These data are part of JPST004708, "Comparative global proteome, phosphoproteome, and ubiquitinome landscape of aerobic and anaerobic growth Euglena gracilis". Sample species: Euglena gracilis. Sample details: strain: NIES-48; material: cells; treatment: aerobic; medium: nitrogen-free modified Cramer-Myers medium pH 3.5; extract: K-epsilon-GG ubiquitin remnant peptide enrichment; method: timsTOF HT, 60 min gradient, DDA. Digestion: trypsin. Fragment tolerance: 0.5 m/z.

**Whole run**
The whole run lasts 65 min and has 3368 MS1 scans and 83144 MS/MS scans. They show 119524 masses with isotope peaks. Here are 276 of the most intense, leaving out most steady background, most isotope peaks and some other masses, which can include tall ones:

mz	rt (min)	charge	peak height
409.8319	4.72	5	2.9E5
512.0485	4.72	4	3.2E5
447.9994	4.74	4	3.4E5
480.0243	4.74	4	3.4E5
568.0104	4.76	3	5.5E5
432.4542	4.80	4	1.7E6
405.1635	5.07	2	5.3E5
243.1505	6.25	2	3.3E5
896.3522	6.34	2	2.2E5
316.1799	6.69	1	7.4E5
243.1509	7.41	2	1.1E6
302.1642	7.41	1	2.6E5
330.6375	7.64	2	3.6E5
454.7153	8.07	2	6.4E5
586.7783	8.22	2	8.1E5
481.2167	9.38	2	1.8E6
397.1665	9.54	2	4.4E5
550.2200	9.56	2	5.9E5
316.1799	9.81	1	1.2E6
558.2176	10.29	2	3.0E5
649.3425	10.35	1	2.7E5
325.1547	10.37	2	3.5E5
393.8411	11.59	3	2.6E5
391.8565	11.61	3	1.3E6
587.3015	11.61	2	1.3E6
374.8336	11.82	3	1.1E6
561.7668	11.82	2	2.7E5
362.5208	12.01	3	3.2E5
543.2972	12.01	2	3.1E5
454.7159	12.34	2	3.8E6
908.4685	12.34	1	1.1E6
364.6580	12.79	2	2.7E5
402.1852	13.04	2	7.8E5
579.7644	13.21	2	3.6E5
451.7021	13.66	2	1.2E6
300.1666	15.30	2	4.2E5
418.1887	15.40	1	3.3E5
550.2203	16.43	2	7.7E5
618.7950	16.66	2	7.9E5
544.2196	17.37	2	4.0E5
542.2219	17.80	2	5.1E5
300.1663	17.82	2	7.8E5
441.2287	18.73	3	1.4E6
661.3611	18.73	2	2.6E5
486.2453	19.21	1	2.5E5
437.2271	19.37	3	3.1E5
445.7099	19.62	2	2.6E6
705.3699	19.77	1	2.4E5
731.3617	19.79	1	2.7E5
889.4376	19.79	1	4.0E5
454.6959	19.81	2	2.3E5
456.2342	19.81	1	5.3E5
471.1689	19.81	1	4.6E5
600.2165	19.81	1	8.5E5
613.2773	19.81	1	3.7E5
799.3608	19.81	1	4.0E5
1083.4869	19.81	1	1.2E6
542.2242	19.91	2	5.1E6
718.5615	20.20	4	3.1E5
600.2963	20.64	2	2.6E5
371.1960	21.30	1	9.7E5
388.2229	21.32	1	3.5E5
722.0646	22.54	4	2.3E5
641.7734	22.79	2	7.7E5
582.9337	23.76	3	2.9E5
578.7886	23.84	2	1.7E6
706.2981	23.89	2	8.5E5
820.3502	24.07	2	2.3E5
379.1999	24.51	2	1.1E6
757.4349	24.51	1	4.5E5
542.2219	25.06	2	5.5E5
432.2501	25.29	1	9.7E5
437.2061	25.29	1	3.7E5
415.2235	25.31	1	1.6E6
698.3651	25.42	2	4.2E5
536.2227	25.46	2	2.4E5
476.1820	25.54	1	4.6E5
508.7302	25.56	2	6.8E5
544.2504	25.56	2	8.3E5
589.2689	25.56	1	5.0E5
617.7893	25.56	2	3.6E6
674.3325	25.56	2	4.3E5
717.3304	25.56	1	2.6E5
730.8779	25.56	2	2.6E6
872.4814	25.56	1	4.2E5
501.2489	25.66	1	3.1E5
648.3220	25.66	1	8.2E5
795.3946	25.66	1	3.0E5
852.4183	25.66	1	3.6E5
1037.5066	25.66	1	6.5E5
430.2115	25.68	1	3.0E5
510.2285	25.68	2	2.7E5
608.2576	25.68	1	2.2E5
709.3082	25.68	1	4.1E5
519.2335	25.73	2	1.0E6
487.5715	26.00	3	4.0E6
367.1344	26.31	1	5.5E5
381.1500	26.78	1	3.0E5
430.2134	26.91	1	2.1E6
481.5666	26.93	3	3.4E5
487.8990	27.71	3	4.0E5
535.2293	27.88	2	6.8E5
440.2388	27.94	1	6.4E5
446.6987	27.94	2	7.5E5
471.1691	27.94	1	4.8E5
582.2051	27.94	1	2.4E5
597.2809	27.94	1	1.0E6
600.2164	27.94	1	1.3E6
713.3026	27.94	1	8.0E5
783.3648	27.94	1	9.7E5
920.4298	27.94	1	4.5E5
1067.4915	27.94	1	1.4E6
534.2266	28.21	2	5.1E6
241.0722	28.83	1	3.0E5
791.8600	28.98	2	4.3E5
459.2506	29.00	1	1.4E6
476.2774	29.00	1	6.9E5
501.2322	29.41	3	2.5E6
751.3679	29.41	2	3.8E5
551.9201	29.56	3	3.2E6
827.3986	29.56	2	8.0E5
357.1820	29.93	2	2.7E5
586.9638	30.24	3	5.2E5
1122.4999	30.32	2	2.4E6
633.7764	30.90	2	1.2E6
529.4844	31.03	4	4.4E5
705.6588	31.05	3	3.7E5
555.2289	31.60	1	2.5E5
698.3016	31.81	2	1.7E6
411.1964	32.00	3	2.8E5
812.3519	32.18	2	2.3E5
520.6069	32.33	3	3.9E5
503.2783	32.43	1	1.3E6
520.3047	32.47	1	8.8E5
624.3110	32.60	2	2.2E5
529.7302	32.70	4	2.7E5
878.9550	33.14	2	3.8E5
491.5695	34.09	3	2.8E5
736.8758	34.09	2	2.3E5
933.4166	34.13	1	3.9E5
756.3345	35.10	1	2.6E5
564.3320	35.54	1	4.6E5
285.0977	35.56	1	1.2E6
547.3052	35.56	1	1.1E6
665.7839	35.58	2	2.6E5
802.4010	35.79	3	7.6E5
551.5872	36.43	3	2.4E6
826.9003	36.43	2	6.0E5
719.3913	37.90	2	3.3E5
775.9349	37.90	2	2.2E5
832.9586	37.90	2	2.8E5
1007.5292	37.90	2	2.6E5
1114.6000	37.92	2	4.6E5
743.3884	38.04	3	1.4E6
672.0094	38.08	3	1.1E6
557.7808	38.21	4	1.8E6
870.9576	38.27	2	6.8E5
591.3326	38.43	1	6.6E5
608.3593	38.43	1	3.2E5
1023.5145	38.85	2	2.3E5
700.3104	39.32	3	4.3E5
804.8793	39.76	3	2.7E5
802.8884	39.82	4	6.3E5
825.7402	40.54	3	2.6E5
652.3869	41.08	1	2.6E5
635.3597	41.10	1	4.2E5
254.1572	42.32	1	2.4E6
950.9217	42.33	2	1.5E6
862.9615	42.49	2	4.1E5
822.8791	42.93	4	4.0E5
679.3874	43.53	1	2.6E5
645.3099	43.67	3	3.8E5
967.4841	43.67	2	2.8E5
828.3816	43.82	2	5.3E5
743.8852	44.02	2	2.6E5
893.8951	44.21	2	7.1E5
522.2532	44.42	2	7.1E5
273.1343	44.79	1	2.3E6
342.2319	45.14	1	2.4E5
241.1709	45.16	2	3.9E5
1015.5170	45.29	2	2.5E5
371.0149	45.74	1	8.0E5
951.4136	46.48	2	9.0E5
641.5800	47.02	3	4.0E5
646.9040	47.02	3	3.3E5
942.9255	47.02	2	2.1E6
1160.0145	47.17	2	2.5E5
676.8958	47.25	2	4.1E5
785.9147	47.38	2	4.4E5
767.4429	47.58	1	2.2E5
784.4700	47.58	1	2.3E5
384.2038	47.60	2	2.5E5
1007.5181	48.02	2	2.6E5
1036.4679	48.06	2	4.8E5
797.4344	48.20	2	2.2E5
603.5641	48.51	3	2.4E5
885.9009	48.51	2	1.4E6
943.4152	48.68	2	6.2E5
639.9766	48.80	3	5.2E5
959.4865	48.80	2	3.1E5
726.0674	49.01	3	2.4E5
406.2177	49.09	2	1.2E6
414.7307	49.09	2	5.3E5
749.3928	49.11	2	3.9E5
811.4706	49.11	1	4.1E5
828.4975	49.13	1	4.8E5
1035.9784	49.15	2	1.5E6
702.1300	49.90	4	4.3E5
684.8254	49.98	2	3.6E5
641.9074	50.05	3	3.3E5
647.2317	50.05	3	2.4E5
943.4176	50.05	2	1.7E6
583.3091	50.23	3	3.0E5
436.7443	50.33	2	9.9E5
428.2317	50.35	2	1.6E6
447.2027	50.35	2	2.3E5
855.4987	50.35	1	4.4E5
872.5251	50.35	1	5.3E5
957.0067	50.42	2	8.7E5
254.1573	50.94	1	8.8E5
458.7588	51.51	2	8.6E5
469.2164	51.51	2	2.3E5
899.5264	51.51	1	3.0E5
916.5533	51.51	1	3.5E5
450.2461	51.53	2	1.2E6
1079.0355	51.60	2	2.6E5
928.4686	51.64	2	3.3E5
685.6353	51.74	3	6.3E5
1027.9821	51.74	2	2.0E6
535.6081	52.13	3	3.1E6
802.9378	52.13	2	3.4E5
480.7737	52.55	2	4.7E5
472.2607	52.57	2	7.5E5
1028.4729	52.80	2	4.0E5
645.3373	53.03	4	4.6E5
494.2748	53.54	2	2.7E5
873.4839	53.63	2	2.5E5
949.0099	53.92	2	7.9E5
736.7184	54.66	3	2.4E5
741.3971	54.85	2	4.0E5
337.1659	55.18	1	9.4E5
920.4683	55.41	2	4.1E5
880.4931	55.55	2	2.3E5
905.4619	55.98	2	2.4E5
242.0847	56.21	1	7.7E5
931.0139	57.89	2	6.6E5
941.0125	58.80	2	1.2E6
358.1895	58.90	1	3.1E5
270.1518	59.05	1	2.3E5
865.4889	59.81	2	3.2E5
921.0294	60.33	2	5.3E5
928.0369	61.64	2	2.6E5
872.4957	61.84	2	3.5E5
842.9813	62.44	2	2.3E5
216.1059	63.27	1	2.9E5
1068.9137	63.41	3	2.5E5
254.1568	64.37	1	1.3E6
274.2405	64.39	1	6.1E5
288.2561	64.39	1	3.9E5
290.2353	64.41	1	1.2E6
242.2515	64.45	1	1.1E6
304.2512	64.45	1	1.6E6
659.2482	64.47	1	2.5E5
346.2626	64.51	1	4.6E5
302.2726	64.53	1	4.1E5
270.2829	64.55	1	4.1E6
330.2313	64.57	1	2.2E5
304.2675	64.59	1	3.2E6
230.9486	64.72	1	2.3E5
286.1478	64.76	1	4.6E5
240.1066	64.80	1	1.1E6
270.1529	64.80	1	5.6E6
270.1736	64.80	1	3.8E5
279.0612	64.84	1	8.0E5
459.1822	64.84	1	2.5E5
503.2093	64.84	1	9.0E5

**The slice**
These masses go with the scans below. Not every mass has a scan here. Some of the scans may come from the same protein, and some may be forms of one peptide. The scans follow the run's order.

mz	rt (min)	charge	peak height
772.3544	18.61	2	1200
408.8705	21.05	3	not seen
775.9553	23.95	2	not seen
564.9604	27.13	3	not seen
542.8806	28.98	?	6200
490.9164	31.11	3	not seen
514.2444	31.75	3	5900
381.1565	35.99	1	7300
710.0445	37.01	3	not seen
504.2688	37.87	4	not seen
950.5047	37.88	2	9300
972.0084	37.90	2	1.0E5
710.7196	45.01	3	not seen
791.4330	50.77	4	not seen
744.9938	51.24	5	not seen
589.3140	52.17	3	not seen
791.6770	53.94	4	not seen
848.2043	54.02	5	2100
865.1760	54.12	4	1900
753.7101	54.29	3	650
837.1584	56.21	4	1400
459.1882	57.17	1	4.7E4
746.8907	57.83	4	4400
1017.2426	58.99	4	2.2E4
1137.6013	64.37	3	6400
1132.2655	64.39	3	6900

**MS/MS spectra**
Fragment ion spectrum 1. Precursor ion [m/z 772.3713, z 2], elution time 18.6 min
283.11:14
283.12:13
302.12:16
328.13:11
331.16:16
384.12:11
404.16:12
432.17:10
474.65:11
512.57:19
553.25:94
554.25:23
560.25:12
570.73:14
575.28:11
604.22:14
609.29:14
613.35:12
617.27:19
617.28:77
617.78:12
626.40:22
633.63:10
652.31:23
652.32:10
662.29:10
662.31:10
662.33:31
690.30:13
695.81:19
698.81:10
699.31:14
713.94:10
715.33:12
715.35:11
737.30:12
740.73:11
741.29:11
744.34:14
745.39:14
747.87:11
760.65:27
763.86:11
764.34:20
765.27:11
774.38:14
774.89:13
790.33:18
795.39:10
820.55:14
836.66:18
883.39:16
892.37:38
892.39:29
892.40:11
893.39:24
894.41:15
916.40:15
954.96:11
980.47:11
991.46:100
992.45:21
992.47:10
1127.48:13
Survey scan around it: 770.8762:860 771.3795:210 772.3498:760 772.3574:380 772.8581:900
Fragment matches: 283.11 a2; 553.25 b3; 554.25 b3 M+1; 575.28 y5; 617.28 y10^2; 652.31 b4; 662.33 y6; 698.81 y11^2; 892.37 y8; 991.46 y9; 992.45 y9 M+1
Putative peptide: FYK(gg)VDDSGEITR, firm, 99%

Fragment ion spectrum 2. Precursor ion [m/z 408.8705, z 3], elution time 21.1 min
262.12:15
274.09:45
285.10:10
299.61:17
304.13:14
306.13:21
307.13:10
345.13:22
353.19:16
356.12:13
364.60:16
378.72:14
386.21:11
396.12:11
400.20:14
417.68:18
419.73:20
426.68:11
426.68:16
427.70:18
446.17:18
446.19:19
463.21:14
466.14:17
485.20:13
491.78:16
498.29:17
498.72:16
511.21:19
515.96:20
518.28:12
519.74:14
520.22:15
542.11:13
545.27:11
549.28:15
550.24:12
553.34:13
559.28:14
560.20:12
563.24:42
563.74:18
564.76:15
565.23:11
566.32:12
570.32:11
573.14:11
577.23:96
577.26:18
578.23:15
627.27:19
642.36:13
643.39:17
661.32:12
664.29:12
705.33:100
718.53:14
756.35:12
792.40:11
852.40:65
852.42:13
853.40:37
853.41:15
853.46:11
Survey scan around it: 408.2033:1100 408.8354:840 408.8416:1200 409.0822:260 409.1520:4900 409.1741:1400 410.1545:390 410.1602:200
Fragment matches: 262.12 y2; 353.19 y6^2; 417.68 b7^2 or y7-H2O^2; 426.68 y7^2; 519.74 y8^2; 520.22 b4; 563.24 y9^2; 577.23 y5; 705.33 y6; 852.40 y7
Putative peptide: VSWFKDAESR, firm, 99%

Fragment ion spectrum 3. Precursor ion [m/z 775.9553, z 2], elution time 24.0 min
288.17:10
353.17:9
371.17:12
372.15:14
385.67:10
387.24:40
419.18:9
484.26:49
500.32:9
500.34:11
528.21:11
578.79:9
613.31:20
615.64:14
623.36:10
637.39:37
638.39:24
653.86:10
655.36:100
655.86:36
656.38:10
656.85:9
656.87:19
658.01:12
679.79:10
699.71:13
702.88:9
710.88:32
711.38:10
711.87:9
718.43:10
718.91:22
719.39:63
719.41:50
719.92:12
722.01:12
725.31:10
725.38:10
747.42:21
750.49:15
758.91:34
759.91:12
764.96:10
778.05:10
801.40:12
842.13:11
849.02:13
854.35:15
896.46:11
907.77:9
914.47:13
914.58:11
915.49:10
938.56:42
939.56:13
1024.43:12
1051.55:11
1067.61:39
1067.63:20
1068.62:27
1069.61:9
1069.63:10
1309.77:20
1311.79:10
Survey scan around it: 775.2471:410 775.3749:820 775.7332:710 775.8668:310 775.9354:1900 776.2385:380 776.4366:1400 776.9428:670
Fragment matches: 288.17 y2; 387.24 y3; 484.26 b4; 500.34 y4; 613.31 b5; 637.39 y5; 719.39 y12^2; 750.49 y6; 801.40 b7; 896.46 b8-H2O; 914.47 b8; 938.56 y8; 939.56 y8 M+1; 1051.55 b9; 1067.61 y9
Putative peptide: NIQKESTLHLVLR, firm, 99%

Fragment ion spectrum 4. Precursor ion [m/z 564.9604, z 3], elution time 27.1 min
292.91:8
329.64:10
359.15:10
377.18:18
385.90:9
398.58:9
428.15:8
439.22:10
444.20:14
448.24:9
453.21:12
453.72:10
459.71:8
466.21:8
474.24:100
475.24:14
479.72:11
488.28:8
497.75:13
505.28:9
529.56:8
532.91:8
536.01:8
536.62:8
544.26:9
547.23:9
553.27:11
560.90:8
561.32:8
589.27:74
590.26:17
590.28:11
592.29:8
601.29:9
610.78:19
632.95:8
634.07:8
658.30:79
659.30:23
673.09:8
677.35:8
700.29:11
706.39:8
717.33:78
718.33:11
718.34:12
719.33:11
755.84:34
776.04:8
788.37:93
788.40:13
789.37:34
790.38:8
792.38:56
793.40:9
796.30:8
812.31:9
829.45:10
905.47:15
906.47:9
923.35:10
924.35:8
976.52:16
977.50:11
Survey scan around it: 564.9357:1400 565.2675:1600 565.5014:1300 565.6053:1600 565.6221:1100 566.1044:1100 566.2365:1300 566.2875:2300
Fragment matches: 359.15 y3-H2O or y6^2; 377.18 y3; 453.21 b8^2; 474.24 y4; 475.24 y4 M+1; 479.72 y9^2 or b9-H2O^2; 553.27 b10^2; 589.27 y5; 601.29 b11-H2O^2; 610.78 b11^2; 700.29 y6-NH3 or b13-H2O^2; 717.33 y6; 788.37 y7; 792.38 b7; 793.40 b7 M+1; 905.47 b8; 906.47 b8 M+1; 976.52 b9; 977.50 b9 M+1
Putative peptide: FPKFSQGLAQDPTTR, firm, 99%

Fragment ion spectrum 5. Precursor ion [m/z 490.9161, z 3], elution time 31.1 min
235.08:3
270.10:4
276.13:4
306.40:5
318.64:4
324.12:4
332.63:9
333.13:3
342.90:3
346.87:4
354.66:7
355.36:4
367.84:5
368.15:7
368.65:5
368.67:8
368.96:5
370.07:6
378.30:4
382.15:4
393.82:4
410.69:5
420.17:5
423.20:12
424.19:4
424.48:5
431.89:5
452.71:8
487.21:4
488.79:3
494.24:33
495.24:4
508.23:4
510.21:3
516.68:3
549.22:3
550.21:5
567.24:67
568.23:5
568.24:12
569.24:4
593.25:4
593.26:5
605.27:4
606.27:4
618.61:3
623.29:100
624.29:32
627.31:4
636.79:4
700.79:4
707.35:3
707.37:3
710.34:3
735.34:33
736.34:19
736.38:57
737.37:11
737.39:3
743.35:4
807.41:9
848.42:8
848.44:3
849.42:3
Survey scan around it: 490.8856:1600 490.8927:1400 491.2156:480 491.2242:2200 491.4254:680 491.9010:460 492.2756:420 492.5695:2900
Fragment matches: 235.08 b2; 276.13 y2; 332.63 b6^2; 368.67 y6^2 or b7^2; 382.15 b3; 423.20 y3; 424.19 y3 M+1; 494.24 y4; 495.24 y4 M+1; 549.22 b5-H2O; 550.21 b5-NH3; 567.24 b5; 568.23 b5 M+1; 605.27 y5-H2O; 606.27 y5-NH3; 623.29 y5; 624.29 y5 M+1; 735.34 b7; 736.38 y6; 737.37 y6 M+1; 807.41 y7; 848.42 b8
Putative peptide: PHFGQPAIEAFTR, firm, 99%

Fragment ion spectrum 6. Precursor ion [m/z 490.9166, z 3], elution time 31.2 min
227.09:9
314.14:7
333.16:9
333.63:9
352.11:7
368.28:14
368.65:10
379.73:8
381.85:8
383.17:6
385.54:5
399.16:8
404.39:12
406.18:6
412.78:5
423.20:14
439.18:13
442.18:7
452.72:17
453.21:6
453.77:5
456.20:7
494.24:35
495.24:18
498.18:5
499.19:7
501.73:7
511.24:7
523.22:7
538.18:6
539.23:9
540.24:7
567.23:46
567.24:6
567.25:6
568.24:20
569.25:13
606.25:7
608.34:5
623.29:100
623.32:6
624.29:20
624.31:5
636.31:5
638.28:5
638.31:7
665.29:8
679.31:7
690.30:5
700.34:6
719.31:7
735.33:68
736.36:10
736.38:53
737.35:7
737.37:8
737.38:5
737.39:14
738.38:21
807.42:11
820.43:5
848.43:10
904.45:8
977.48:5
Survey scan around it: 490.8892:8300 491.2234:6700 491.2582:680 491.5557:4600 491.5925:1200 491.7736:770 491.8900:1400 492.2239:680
The same precursor as scan 5 and at about the same time. Recurring here: scan 5's b5, b7, b8, y3, y4, y5 and y7.
Fragment matches: 333.16 b6^2; 368.28 b7^2; 404.39 y7^2; 406.18 y3-NH3; 423.20 y3; 439.18 b4; 452.72 y8^2; 494.24 y4; 539.23 a5; 567.23 b5; 606.25 y5-NH3; 623.29 y5; 719.31 y6-NH3; 735.33 b7; 807.42 y7; 848.43 b8; 904.45 y8; 977.48 b9
Putative peptide: PHFGQPAIEAFTR, firm, 99%

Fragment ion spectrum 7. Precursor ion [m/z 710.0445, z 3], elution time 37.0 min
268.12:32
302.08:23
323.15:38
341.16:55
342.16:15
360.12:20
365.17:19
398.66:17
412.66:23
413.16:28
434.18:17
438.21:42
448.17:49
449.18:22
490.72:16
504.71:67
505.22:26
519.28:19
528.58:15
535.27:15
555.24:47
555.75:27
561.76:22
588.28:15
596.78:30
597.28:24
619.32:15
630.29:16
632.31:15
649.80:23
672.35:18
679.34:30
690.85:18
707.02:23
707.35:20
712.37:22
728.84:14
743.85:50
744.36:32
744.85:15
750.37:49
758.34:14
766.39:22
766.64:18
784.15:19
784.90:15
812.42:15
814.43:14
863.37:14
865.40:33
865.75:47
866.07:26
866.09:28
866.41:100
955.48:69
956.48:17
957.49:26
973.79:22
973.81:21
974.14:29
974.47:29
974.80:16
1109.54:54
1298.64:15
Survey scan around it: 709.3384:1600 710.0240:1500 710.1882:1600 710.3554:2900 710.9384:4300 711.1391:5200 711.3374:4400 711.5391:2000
Fragment matches: -
Putative peptide: no reliable match

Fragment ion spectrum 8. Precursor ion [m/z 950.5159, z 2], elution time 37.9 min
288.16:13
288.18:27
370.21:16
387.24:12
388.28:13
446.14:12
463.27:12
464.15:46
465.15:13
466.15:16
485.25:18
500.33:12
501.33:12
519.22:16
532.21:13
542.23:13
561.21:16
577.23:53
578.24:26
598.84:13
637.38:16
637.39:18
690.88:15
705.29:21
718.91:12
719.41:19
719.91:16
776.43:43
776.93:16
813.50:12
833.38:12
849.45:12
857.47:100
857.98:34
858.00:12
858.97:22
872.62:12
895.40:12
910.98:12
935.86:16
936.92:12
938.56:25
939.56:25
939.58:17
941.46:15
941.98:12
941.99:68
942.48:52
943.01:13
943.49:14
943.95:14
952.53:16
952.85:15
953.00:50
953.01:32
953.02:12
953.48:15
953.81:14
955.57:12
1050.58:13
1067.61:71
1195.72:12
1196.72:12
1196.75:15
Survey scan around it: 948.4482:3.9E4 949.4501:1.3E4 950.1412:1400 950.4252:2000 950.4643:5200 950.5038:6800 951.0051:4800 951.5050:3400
Relative to scan 3, this peptide measures about 349.12 Da heavier. Shared peaks include scan 3's y2, y3, y4, y5, y8, y9 and y12^2. Moved by the same mass: that scan's b4 to 833.38 (b7 here).
Fragment matches: 288.18 y2; 370.21 y3-NH3; 387.24 y3; 446.14 b4-H2O; 464.15 b4; 465.15 b4 M+1; 500.33 y4; 577.23 b5; 578.24 b5 M+1; 637.39 y5; 705.29 b6; 718.91 y12^2; 776.43 y13^2; 833.38 b7; 857.47 y14^2; 938.56 y8; 941.46 precursor-H2O^2; 942.48 precursor-NH3^2; 1050.58 y9-NH3; 1067.61 y9; 1195.72 y10
Putative peptide: ADYNIQKESTLHLVLR, firm, 99%

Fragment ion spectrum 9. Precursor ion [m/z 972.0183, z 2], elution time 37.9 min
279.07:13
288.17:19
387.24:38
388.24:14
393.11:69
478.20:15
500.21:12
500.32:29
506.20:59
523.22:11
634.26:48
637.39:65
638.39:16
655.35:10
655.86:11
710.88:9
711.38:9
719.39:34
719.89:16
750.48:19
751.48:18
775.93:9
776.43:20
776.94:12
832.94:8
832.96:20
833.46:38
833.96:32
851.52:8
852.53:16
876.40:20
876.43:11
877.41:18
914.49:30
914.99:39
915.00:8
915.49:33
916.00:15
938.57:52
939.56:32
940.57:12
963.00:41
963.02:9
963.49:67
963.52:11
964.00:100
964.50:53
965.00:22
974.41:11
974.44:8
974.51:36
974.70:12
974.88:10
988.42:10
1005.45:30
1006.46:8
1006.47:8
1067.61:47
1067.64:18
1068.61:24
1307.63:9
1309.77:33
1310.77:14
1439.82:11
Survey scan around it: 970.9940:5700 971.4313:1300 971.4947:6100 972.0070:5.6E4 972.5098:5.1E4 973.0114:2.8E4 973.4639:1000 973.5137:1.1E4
Relative to scan 8, the neutral mass is about 43.00 Da heavier. The two peak together, so the shorter may have broken off the longer in the ion source. The peaks in common include scan 8's y2, y3, y4, y5, y8 and y9. Shifted by that mass: that scan's b7 to 876.40 (b6 here).
Fragment matches: 279.07 b2; 288.17 y2; 387.24 y3; 388.24 y3 M+1; 393.11 b3; 478.20 a4; 500.32 y4; 506.20 b4; 634.26 b5; 637.39 y5; 638.39 y5 M+1; 655.86 y10^2; 719.39 y11^2; 750.48 y6; 776.43 y12^2; 833.46 y13^2; 851.52 y7; 876.40 b6; 914.99 y14^2; 938.57 y8; 939.56 y8 M+1; 963.00 precursor-H2O^2; 964.00 precursor-NH3^2; 988.42 b7-NH3; 1005.45 b7; 1006.46 b7 M+1; 1067.61 y9; 1309.77 y10; 1310.77 y10 M+1
Putative peptide: DYNIQK(gg)ESTLHLVLR, firm, 99%

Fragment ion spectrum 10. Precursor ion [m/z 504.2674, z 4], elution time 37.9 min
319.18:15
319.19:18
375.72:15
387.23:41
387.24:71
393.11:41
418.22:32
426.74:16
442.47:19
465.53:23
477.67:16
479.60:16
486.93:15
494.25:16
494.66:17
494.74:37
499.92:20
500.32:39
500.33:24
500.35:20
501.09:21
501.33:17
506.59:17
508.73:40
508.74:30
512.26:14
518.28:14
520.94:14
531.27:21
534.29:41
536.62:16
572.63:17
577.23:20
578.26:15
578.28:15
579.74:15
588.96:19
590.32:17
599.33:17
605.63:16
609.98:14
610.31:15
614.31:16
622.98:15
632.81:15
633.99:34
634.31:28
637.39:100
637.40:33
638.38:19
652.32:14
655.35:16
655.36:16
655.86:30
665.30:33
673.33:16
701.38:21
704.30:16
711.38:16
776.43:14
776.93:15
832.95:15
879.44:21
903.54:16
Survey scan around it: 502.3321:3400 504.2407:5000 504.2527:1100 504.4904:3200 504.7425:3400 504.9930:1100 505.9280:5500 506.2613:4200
Compared with scan 9, the neutral mass is about 71.02 Da heavier. The peaks in common include that scan's y3, y4, y5 and y10^2. Shifted by that mass: scan 9's b4 to 577.23 (b5 here).
Fragment matches: 387.24 y3; 500.32 y4; 534.29 y9^2; 577.23 b5; 632.81 b10^2; 637.39 y5; 655.86 y10^2; 832.95 y13^2
Putative peptide: ADYNIQK(gg)ESTLHLVLR, firm, 99%

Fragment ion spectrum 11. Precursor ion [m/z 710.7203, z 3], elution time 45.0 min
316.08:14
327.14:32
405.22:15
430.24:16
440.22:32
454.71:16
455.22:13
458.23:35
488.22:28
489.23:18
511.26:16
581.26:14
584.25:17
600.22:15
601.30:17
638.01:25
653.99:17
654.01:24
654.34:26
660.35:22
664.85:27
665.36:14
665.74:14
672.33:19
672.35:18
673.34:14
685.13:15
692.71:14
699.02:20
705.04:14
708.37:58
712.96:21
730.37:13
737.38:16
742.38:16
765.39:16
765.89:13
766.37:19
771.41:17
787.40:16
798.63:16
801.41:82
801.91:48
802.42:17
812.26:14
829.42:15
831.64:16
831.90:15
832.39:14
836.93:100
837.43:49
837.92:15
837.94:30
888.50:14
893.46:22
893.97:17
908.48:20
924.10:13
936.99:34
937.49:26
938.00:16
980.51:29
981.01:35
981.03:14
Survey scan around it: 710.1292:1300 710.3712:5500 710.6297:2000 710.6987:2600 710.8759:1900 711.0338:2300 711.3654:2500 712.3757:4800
Fragment matches: 327.14 b4-H2O; 430.24 a5 or b9^2; 440.22 b5-H2O; 458.23 b5; 488.22 y4; 511.26 b6-H2O or y9^2; 584.25 y5-NH3; 601.30 y5; 654.34 y6-H2O or y18^3; 664.85 y12^2; 672.33 y6; 708.37 y13^2; 765.39 b15^2; 771.41 y7; 801.41 y14^2; 836.93 y15^2; 893.46 y16^2; 908.48 y8; 936.99 y17^2; 981.01 y18^2
Putative peptide: GLSSLAWSGHLIHVAIPESR, firm, 99%

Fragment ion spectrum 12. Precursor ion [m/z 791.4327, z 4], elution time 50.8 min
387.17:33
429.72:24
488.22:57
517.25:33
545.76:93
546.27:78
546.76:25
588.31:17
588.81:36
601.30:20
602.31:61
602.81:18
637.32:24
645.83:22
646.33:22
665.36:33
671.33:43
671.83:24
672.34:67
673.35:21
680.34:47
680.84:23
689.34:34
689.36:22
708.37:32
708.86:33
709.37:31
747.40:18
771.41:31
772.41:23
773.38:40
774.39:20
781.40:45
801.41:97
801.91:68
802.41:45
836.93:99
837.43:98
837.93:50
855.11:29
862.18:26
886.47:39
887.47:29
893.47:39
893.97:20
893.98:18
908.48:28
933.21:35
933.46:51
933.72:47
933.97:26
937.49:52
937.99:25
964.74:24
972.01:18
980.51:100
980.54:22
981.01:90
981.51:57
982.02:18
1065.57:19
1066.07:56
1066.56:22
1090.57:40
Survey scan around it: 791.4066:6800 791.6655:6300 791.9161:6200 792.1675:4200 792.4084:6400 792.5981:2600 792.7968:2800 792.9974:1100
Relative to scan 11, the neutral mass is about 1032.56 Da heavier. Shared peaks include that scan's y4, y5, y6, y7, y8, y14^2, y15^2 and y16^2.
Fragment matches: 387.17 b7^2; 488.22 y4; 517.25 b9^2; 545.76 b10^2; 601.30 y5; 602.31 b11^2; 646.33 b12^2; 672.34 y6; 673.35 y6 M+1; 689.34 b13^2; 771.41 y7; 773.38 b7; 774.39 b7 M+1; 781.40 b15^2; 801.41 y14^2; 836.93 y15^2; 855.11 b24^3; 886.47 b8; 893.47 y16^2; 908.48 y8; 937.49 y17^2 or b18-H2O^2; 980.51 y18^2; 1066.07 y20^2; 1090.57 b10
Putative peptide: LNHHLSALFGLSSLAWSGHLIHVAIPESR, firm, 99%

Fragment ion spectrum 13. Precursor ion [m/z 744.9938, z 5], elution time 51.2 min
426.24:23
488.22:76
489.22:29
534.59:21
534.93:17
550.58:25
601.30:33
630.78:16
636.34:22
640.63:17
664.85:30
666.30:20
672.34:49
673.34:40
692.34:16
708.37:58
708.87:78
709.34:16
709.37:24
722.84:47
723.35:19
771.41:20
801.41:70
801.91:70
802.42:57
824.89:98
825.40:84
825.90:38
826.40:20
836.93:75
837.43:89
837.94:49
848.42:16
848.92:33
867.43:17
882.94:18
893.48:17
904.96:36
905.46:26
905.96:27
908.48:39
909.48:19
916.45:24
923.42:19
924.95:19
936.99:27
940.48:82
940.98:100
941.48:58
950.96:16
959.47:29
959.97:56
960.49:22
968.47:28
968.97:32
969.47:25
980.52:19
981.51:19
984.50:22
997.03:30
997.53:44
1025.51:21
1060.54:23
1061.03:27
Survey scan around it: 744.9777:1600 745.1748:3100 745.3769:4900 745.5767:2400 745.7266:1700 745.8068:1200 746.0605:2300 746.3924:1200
Against scan 12, the neutral mass is about 558.23 Da heavier. Shared peaks include that scan's y4, y5, y7, y8, y16^2 and y18^2. Shifted by that mass, divided by the ion's charge: that scan's b7^2 to 666.30 (b12^2 here), b10^2 to 824.89 (b15^2 here), b12^2 to 924.95 (b17^2 here).
Fragment matches: 488.22 y4; 489.22 y4 M+1; 601.30 y5; 630.78 b11^2; 636.34 y11^2; 666.30 b12^2; 672.34 y6 or b6; 722.84 b13^2; 771.41 y7; 824.89 b15^2; 893.48 y16^2; 908.48 y8; 909.48 y8 M+1; 923.42 b8; 924.95 b17^2; 936.99 y17^2; 959.47 b18-H2O^2; 968.97 b18^2; 980.52 y18^2; 1025.51 b19^2; 1061.03 b20^2
Putative peptide: DAESRLNHHLSALFGLSSLAWSGHLIHVAIPESR, firm, 99%

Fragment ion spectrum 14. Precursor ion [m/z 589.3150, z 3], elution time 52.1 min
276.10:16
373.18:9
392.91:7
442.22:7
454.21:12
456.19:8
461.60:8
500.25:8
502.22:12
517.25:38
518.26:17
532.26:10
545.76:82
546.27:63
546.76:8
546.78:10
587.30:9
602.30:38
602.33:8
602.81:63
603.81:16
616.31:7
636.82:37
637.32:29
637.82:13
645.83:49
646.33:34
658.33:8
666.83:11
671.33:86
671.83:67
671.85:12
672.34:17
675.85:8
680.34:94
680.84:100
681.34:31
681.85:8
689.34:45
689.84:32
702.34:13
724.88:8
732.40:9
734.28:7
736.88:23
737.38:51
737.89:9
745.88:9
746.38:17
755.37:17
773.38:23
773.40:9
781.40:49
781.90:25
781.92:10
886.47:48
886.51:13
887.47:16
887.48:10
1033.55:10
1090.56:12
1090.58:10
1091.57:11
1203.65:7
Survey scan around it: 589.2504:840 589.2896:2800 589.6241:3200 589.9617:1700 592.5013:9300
Compared with scan 12, this peptide measures about 1396.78 Da lighter. The peaks in common include scan 12's b8, b9^2, b10, b10^2, b11^2, b12^2, b13^2 and b15^2.
Fragment matches: 276.10 y2; 502.22 b4; 517.25 b9^2; 545.76 b10^2; 587.30 a5; 602.81 b11^2; 636.82 b12-H2O^2; 645.83 b12^2; 658.33 y6-H2O; 680.34 b13-H2O^2; 689.34 b13^2; 702.34 b6; 736.88 b14-H2O^2; 746.38 b14^2; 755.37 b7-H2O; 773.38 b7; 781.40 b15^2; 886.47 b8; 1033.55 b9; 1090.56 b10; 1203.65 b11
Putative peptide: LNHHLSALFGLSSLAW, firm, 99%

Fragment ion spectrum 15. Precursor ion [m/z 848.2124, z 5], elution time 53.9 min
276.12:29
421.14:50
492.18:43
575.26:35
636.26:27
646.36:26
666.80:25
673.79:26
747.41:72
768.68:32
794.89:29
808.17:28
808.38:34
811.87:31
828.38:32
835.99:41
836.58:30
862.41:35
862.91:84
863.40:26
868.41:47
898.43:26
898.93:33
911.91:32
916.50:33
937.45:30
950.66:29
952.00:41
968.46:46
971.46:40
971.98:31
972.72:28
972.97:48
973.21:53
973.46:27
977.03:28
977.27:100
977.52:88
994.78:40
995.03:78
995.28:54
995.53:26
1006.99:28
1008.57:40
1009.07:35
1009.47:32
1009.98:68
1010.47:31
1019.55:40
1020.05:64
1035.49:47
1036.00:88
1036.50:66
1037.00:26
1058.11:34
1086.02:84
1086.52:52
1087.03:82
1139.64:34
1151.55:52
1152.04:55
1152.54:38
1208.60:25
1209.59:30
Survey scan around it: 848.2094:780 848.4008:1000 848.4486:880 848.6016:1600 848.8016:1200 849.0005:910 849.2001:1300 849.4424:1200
Fragment matches: 276.12 y2; 421.14 b4; 492.18 b5; 636.26 b11^2; 673.79 y10^2; 911.91 b16^2; 968.46 b17^2; 1006.99 y17^2; 1036.00 y18^2; 1086.02 y19^2; 1152.04 y20^2
Putative peptide: TTM(ox)AALYTHHQYIAGFIMTGAFAHGAIFFIRDFDEEK, good, 90%

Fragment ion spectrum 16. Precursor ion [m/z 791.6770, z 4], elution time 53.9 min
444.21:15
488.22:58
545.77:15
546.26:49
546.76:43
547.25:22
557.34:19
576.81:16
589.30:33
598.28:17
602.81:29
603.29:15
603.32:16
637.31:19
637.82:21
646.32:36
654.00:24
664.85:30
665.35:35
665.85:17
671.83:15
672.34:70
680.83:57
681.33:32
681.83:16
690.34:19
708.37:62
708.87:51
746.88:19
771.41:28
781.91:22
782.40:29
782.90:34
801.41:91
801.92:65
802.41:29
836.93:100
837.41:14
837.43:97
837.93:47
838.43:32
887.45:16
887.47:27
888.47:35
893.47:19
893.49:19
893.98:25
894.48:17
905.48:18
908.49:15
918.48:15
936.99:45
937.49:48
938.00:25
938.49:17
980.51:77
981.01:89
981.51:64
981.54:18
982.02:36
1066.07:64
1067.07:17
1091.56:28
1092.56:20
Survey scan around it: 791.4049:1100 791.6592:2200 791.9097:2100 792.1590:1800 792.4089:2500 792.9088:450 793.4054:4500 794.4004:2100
Against scan 12, the neutral mass is about 0.98 Da heavier. Recurring here: that scan's b12^2, y4, y6, y7, y8, y14^2, y15^2 and y20^2.
Fragment matches: 444.21 b8^2; 488.22 y4; 546.26 b10^2; 598.28 b5-H2O; 602.81 b11^2; 646.32 b12^2; 672.34 y6; 771.41 y7; 782.40 b15^2; 801.41 y14^2; 836.93 y15^2; 887.47 b8; 893.98 y16^2; 908.49 y8; 918.48 b17^2; 937.49 y17^2; 981.01 y18^2; 1066.07 y20^2; 1091.56 b10; 1092.56 b10 M+1
Putative peptide: LN(deam)HHLSALFGLSSLAWSGHLIHVAIPESR, good, 85%

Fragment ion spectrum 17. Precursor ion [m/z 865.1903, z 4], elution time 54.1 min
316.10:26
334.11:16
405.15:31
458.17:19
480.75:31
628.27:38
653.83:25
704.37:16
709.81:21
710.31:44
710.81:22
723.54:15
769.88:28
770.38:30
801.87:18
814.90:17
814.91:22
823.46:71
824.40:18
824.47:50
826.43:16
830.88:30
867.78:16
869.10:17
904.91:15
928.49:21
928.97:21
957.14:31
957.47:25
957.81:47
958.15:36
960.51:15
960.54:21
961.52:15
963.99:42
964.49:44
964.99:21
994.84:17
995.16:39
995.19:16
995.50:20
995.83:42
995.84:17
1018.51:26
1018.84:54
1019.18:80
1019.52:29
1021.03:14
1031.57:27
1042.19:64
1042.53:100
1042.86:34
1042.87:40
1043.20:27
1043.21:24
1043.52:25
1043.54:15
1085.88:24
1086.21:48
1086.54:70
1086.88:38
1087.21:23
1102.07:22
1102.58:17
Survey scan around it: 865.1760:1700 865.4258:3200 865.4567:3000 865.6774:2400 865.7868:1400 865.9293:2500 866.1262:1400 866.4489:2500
Fragment matches: 316.10 b3-H2O; 334.11 b3; 405.15 b4; 458.17 b5-H2O; 480.75 y8^2; 628.27 b11^2; 653.83 y12^2; 704.37 y13^2; 709.81 b12^2; 769.88 y14^2; 801.87 b14^2; 823.46 y7; 824.40 y7 M+1; 826.43 y15^2; 830.88 b15^2; 928.49 y17^2; 957.47 y25^3; 960.51 y8 or b17^2; 964.49 y18^2; 995.16 y26^3; 1018.84 y27^3; 1021.03 y19^2; 1031.57 y9; 1042.53 y28^3; 1086.21 y29^3; 1102.07 y20^2
Putative peptide: TTMAALYTHHQYIAGFIMTGAFAHGAIFFIR, firm, 99%

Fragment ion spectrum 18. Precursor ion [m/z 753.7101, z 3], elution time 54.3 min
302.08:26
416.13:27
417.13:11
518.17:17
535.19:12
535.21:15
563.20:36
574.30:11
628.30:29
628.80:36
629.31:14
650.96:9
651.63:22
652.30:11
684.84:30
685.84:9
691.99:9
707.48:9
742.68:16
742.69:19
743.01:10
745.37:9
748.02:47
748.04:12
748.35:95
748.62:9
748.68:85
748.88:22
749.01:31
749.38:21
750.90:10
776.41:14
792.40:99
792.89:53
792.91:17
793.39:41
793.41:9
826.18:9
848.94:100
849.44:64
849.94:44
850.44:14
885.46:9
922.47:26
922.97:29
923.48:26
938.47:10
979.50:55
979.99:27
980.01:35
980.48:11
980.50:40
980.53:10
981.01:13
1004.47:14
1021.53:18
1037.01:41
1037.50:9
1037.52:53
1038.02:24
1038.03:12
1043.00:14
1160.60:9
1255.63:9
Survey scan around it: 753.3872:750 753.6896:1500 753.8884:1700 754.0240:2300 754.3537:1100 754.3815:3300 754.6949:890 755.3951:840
Fragment matches: 302.08 b2; 416.13 b3; 417.13 b3 M+1; 535.21 a4; 563.20 b4; 628.80 y11^2; 684.84 y12^2; 691.99 y18^3; 745.37 b6-H2O; 748.02 precursor-H2O^3; 748.68 y13^2; 792.40 y14^2; 848.94 y15^2; 922.97 y16^2; 979.50 y17^2; 1004.47 b8; 1021.53 y9; 1037.52 y18^2; 1255.63 y11
Putative peptide: WDNFLSQLPHPSGLEPFFK, firm, 98%

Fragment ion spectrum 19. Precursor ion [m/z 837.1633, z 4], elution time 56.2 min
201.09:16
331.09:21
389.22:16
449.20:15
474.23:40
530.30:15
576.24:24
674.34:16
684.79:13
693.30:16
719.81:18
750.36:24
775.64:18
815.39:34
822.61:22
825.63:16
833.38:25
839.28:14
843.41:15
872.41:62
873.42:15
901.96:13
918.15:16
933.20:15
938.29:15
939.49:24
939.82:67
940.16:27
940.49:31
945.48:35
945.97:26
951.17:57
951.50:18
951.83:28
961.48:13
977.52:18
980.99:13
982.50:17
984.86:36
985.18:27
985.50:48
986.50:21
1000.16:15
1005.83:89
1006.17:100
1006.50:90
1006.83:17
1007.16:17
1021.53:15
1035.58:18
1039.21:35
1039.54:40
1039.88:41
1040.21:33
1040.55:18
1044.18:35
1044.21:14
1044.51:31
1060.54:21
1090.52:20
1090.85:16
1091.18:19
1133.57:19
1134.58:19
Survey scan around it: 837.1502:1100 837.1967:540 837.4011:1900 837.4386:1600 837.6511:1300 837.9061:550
Fragment matches: 331.09 b3; 474.23 y4; 693.30 b13^2; 815.39 y7; 872.41 y8; 901.96 y18^2; 945.48 y19^2; 951.17 b20^2; 980.99 y20^2; 985.50 y9; 986.50 y9 M+1; 1006.17 y30^3; 1044.18 y31^3; 1060.54 y22^2; 1133.57 y23^2
Putative peptide: SENPDSLTHVFGTASGAGTAVLTFLGGFHPETK, good, 90%

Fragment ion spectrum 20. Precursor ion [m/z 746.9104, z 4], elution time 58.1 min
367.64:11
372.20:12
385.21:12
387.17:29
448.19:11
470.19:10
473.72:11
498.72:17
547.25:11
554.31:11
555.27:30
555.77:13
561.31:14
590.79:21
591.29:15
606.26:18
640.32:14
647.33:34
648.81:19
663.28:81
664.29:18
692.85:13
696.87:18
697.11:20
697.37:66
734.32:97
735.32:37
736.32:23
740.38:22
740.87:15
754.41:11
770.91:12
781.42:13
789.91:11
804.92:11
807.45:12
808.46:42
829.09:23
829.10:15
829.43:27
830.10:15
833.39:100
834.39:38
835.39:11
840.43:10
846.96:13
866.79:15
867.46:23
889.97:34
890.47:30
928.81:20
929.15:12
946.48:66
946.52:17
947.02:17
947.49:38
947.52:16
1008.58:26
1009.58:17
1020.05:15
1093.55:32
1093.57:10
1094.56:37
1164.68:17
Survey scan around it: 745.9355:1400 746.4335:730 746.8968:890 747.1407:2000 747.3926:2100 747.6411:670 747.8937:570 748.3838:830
Fragment matches: 367.64 y6^2; 387.17 b3; 473.72 y8^2; 547.25 y9^2; 606.26 y4; 663.28 y5; 664.29 y5 M+1; 734.32 y6; 735.32 y6 M+1; 781.42 y14^2; 804.92 b14^2; 829.43 b7; 833.39 y7; 834.39 y7 M+1; 840.43 b15^2; 889.97 b16^2; 946.48 y8; 947.02 b17^2; 1020.05 b18^2; 1093.55 y9
Putative peptide: SLWLTDIAHHHLAIAVLFIVAGHMYR, firm, 99%

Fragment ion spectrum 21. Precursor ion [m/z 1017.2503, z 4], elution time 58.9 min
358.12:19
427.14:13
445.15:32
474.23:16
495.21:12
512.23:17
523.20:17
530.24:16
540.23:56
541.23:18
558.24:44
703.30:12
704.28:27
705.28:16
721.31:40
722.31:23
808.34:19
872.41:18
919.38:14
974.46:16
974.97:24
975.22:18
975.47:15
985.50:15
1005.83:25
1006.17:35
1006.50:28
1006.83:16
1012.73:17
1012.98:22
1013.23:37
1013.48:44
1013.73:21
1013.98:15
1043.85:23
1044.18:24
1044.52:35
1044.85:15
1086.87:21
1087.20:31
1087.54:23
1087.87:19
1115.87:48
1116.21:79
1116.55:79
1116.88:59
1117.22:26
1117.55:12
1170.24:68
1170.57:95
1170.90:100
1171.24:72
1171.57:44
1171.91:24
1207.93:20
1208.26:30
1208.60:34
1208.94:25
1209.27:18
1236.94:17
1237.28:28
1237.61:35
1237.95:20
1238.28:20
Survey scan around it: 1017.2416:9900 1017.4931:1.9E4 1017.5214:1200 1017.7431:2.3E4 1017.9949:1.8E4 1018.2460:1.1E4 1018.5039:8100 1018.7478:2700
Against scan 19, the neutral mass is about 720.35 Da heavier. The peaks in common include that scan's y4, y8, y9 and y30^3.
Fragment matches: 358.12 b3; 427.14 b4-H2O; 445.15 b4; 474.23 y4; 530.24 a5; 540.23 b5-H2O; 558.24 b5; 703.30 b6-H2O; 704.28 b6-NH3; 721.31 b6; 722.31 b6 M+1; 808.34 b7; 872.41 y8; 919.38 b8-H2O; 974.46 b17^2; 985.50 y9; 1006.17 y30^3; 1012.98 precursor-H2O^4; 1087.20 y32^3; 1116.21 y33^3; 1170.57 y34^3; 1208.26 y35^3
Putative peptide: GNWSLYSENPDSLTHVFGTASGAGTAVLTFLGGFHPETK, good, 90%

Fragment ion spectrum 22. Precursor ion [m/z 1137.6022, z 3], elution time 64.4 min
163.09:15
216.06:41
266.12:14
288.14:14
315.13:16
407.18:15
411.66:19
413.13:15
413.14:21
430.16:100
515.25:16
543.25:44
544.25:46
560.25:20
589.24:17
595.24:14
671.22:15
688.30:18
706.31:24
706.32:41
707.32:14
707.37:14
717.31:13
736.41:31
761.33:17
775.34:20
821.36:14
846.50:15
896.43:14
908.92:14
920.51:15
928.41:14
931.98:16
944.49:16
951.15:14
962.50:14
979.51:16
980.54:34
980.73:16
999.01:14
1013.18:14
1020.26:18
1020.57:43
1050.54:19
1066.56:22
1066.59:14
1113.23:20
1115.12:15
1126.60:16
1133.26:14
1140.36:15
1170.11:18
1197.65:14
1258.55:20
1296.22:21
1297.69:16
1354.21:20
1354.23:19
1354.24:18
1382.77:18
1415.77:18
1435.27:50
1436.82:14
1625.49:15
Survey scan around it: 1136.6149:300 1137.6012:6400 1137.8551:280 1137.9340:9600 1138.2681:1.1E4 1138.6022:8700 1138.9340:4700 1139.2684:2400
Fragment matches: 216.06 b2; 315.13 b3; 413.14 b4-NH3; 430.16 b4; 515.25 a5; 543.25 b5; 688.30 b6-H2O; 706.32 b6; 707.32 b6 M+1; 736.41 y6; 908.92 b16^2; 962.50 y8-NH3; 979.51 y8; 1020.57 y18^2; 1050.54 y9; 1197.65 y10; 1258.55 b11; 1296.22 y23^2
Putative peptide: TNVDLYNGSM(ox)FLLFIATLALFAGWLHLEPK, good, 90%

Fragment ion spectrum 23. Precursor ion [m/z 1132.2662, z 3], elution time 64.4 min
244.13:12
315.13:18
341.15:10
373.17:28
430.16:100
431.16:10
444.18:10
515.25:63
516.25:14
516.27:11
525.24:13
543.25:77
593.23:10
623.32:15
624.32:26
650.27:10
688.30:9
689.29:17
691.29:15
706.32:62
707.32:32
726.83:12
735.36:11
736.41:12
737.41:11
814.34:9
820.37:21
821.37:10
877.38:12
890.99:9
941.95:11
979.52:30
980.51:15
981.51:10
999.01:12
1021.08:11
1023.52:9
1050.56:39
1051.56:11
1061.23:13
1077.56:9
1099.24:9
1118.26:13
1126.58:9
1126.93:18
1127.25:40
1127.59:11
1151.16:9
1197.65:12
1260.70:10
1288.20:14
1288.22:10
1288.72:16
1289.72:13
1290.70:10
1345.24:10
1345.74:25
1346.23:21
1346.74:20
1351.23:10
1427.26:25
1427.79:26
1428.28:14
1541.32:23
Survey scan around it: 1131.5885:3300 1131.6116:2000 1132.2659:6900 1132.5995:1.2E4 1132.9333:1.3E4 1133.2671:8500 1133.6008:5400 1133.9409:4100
Relative to scan 22, this peptide measures about 16.01 Da lighter. Recurring here: scan 22's b3, b4, b5, b6, y6, y8, y9 and y10. Moved by the same mass, divided by the ion's charge: scan 22's y23^2 to 1288.20.
Fragment matches: 244.13 y2; 315.13 b3; 373.17 y3; 430.16 b4; 431.16 b4 M+1; 515.25 a5; 525.24 b5-H2O; 543.25 b5; 623.32 y5; 688.30 b6-H2O; 689.29 b6-NH3; 706.32 b6; 707.32 b6 M+1; 736.41 y6; 820.37 b7; 821.37 b7 M+1; 877.38 b8; 890.99 y16^2; 941.95 b17-H2O^2; 979.52 y8; 980.51 y8 M+1; 1021.08 y18^2; 1050.56 y9; 1051.56 y9 M+1; 1126.58 precursor-H2O^3; 1151.16 y20^2; 1197.65 y10; 1288.20 y23^2; 1345.24 y24^2
Putative peptide: TNVDLYNGSMFLLFIATLALFAGWLHLEPK, firm, 99%

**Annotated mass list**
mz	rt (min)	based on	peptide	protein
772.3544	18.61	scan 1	FYK(gg)VDDSGEITR	Ubiquitin-ribosomal protein eL40 fusion protein (A0A7L5NVQ0)
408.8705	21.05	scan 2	VSWFKDAESR	psaB
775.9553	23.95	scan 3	NIQKESTLHLVLR	Ubiquitin-ribosomal protein eL40 fusion protein (A0A7L5NVQ0)
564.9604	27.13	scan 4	FPKFSQGLAQDPTTR	psaB
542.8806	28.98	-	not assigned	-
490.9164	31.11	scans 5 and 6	PHFGQPAIEAFTR	psaB
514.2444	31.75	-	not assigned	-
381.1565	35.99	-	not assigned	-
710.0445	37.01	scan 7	not assigned	-
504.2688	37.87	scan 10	ADYNIQK(gg)ESTLHLVLR	Ubiquitin-ribosomal protein eL40 fusion protein (A0A7L5NVQ0)
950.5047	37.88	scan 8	ADYNIQKESTLHLVLR	Ubiquitin-ribosomal protein eL40 fusion protein (A0A7L5NVQ0)
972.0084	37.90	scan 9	DYNIQK(gg)ESTLHLVLR	Ubiquitin-ribosomal protein eL40 fusion protein (A0A7L5NVQ0)
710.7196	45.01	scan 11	GLSSLAWSGHLIHVAIPESR	psaB
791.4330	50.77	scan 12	LNHHLSALFGLSSLAWSGHLIHVAIPESR	psaB
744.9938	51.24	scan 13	DAESRLNHHLSALFGLSSLAWSGHLIHVAIPESR	psaB
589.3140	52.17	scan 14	LNHHLSALFGLSSLAW	psaB
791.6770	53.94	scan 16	LN(deam)HHLSALFGLSSLAWSGHLIHVAIPESR	psaB
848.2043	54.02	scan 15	TTM(ox)AALYTHHQYIAGFIMTGAFAHGAIFFIRDFDEEK	psaB
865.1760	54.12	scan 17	TTMAALYTHHQYIAGFIMTGAFAHGAIFFIR	psaB
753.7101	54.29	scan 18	WDNFLSQLPHPSGLEPFFK	psaB
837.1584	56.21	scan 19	SENPDSLTHVFGTASGAGTAVLTFLGGFHPETK	psaB
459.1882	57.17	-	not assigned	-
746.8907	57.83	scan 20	SLWLTDIAHHHLAIAVLFIVAGHMYR	psaB
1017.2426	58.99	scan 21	GNWSLYSENPDSLTHVFGTASGAGTAVLTFLGGFHPETK	psaB
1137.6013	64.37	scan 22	TNVDLYNGSM(ox)FLLFIATLALFAGWLHLEPK	psaB
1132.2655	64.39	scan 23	TNVDLYNGSMFLLFIATLALFAGWLHLEPK	psaB

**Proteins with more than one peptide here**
- Scans 1, 3, 8, 9 and 10: 4 peptides of Ubiquitin-ribosomal protein eL40 fusion protein (A0A7L5NVQ0, Euglena gracilis). These scans cover residues 57-72 and 106-117 of its 157 residues.
- Scans 2, 4, 5, 6, 11, 12, 13, 14, 15, 16, 17, 18, 19, 20, 21, 22 and 23: 14 peptides of Photosystem I P700 chlorophyll a apoprotein A2 (psaB, P19431, Euglena gracilis). These scans cover residues 5-19, 94-106, 131-160, 165-203, 209-292 and 366-402 of its 734 residues.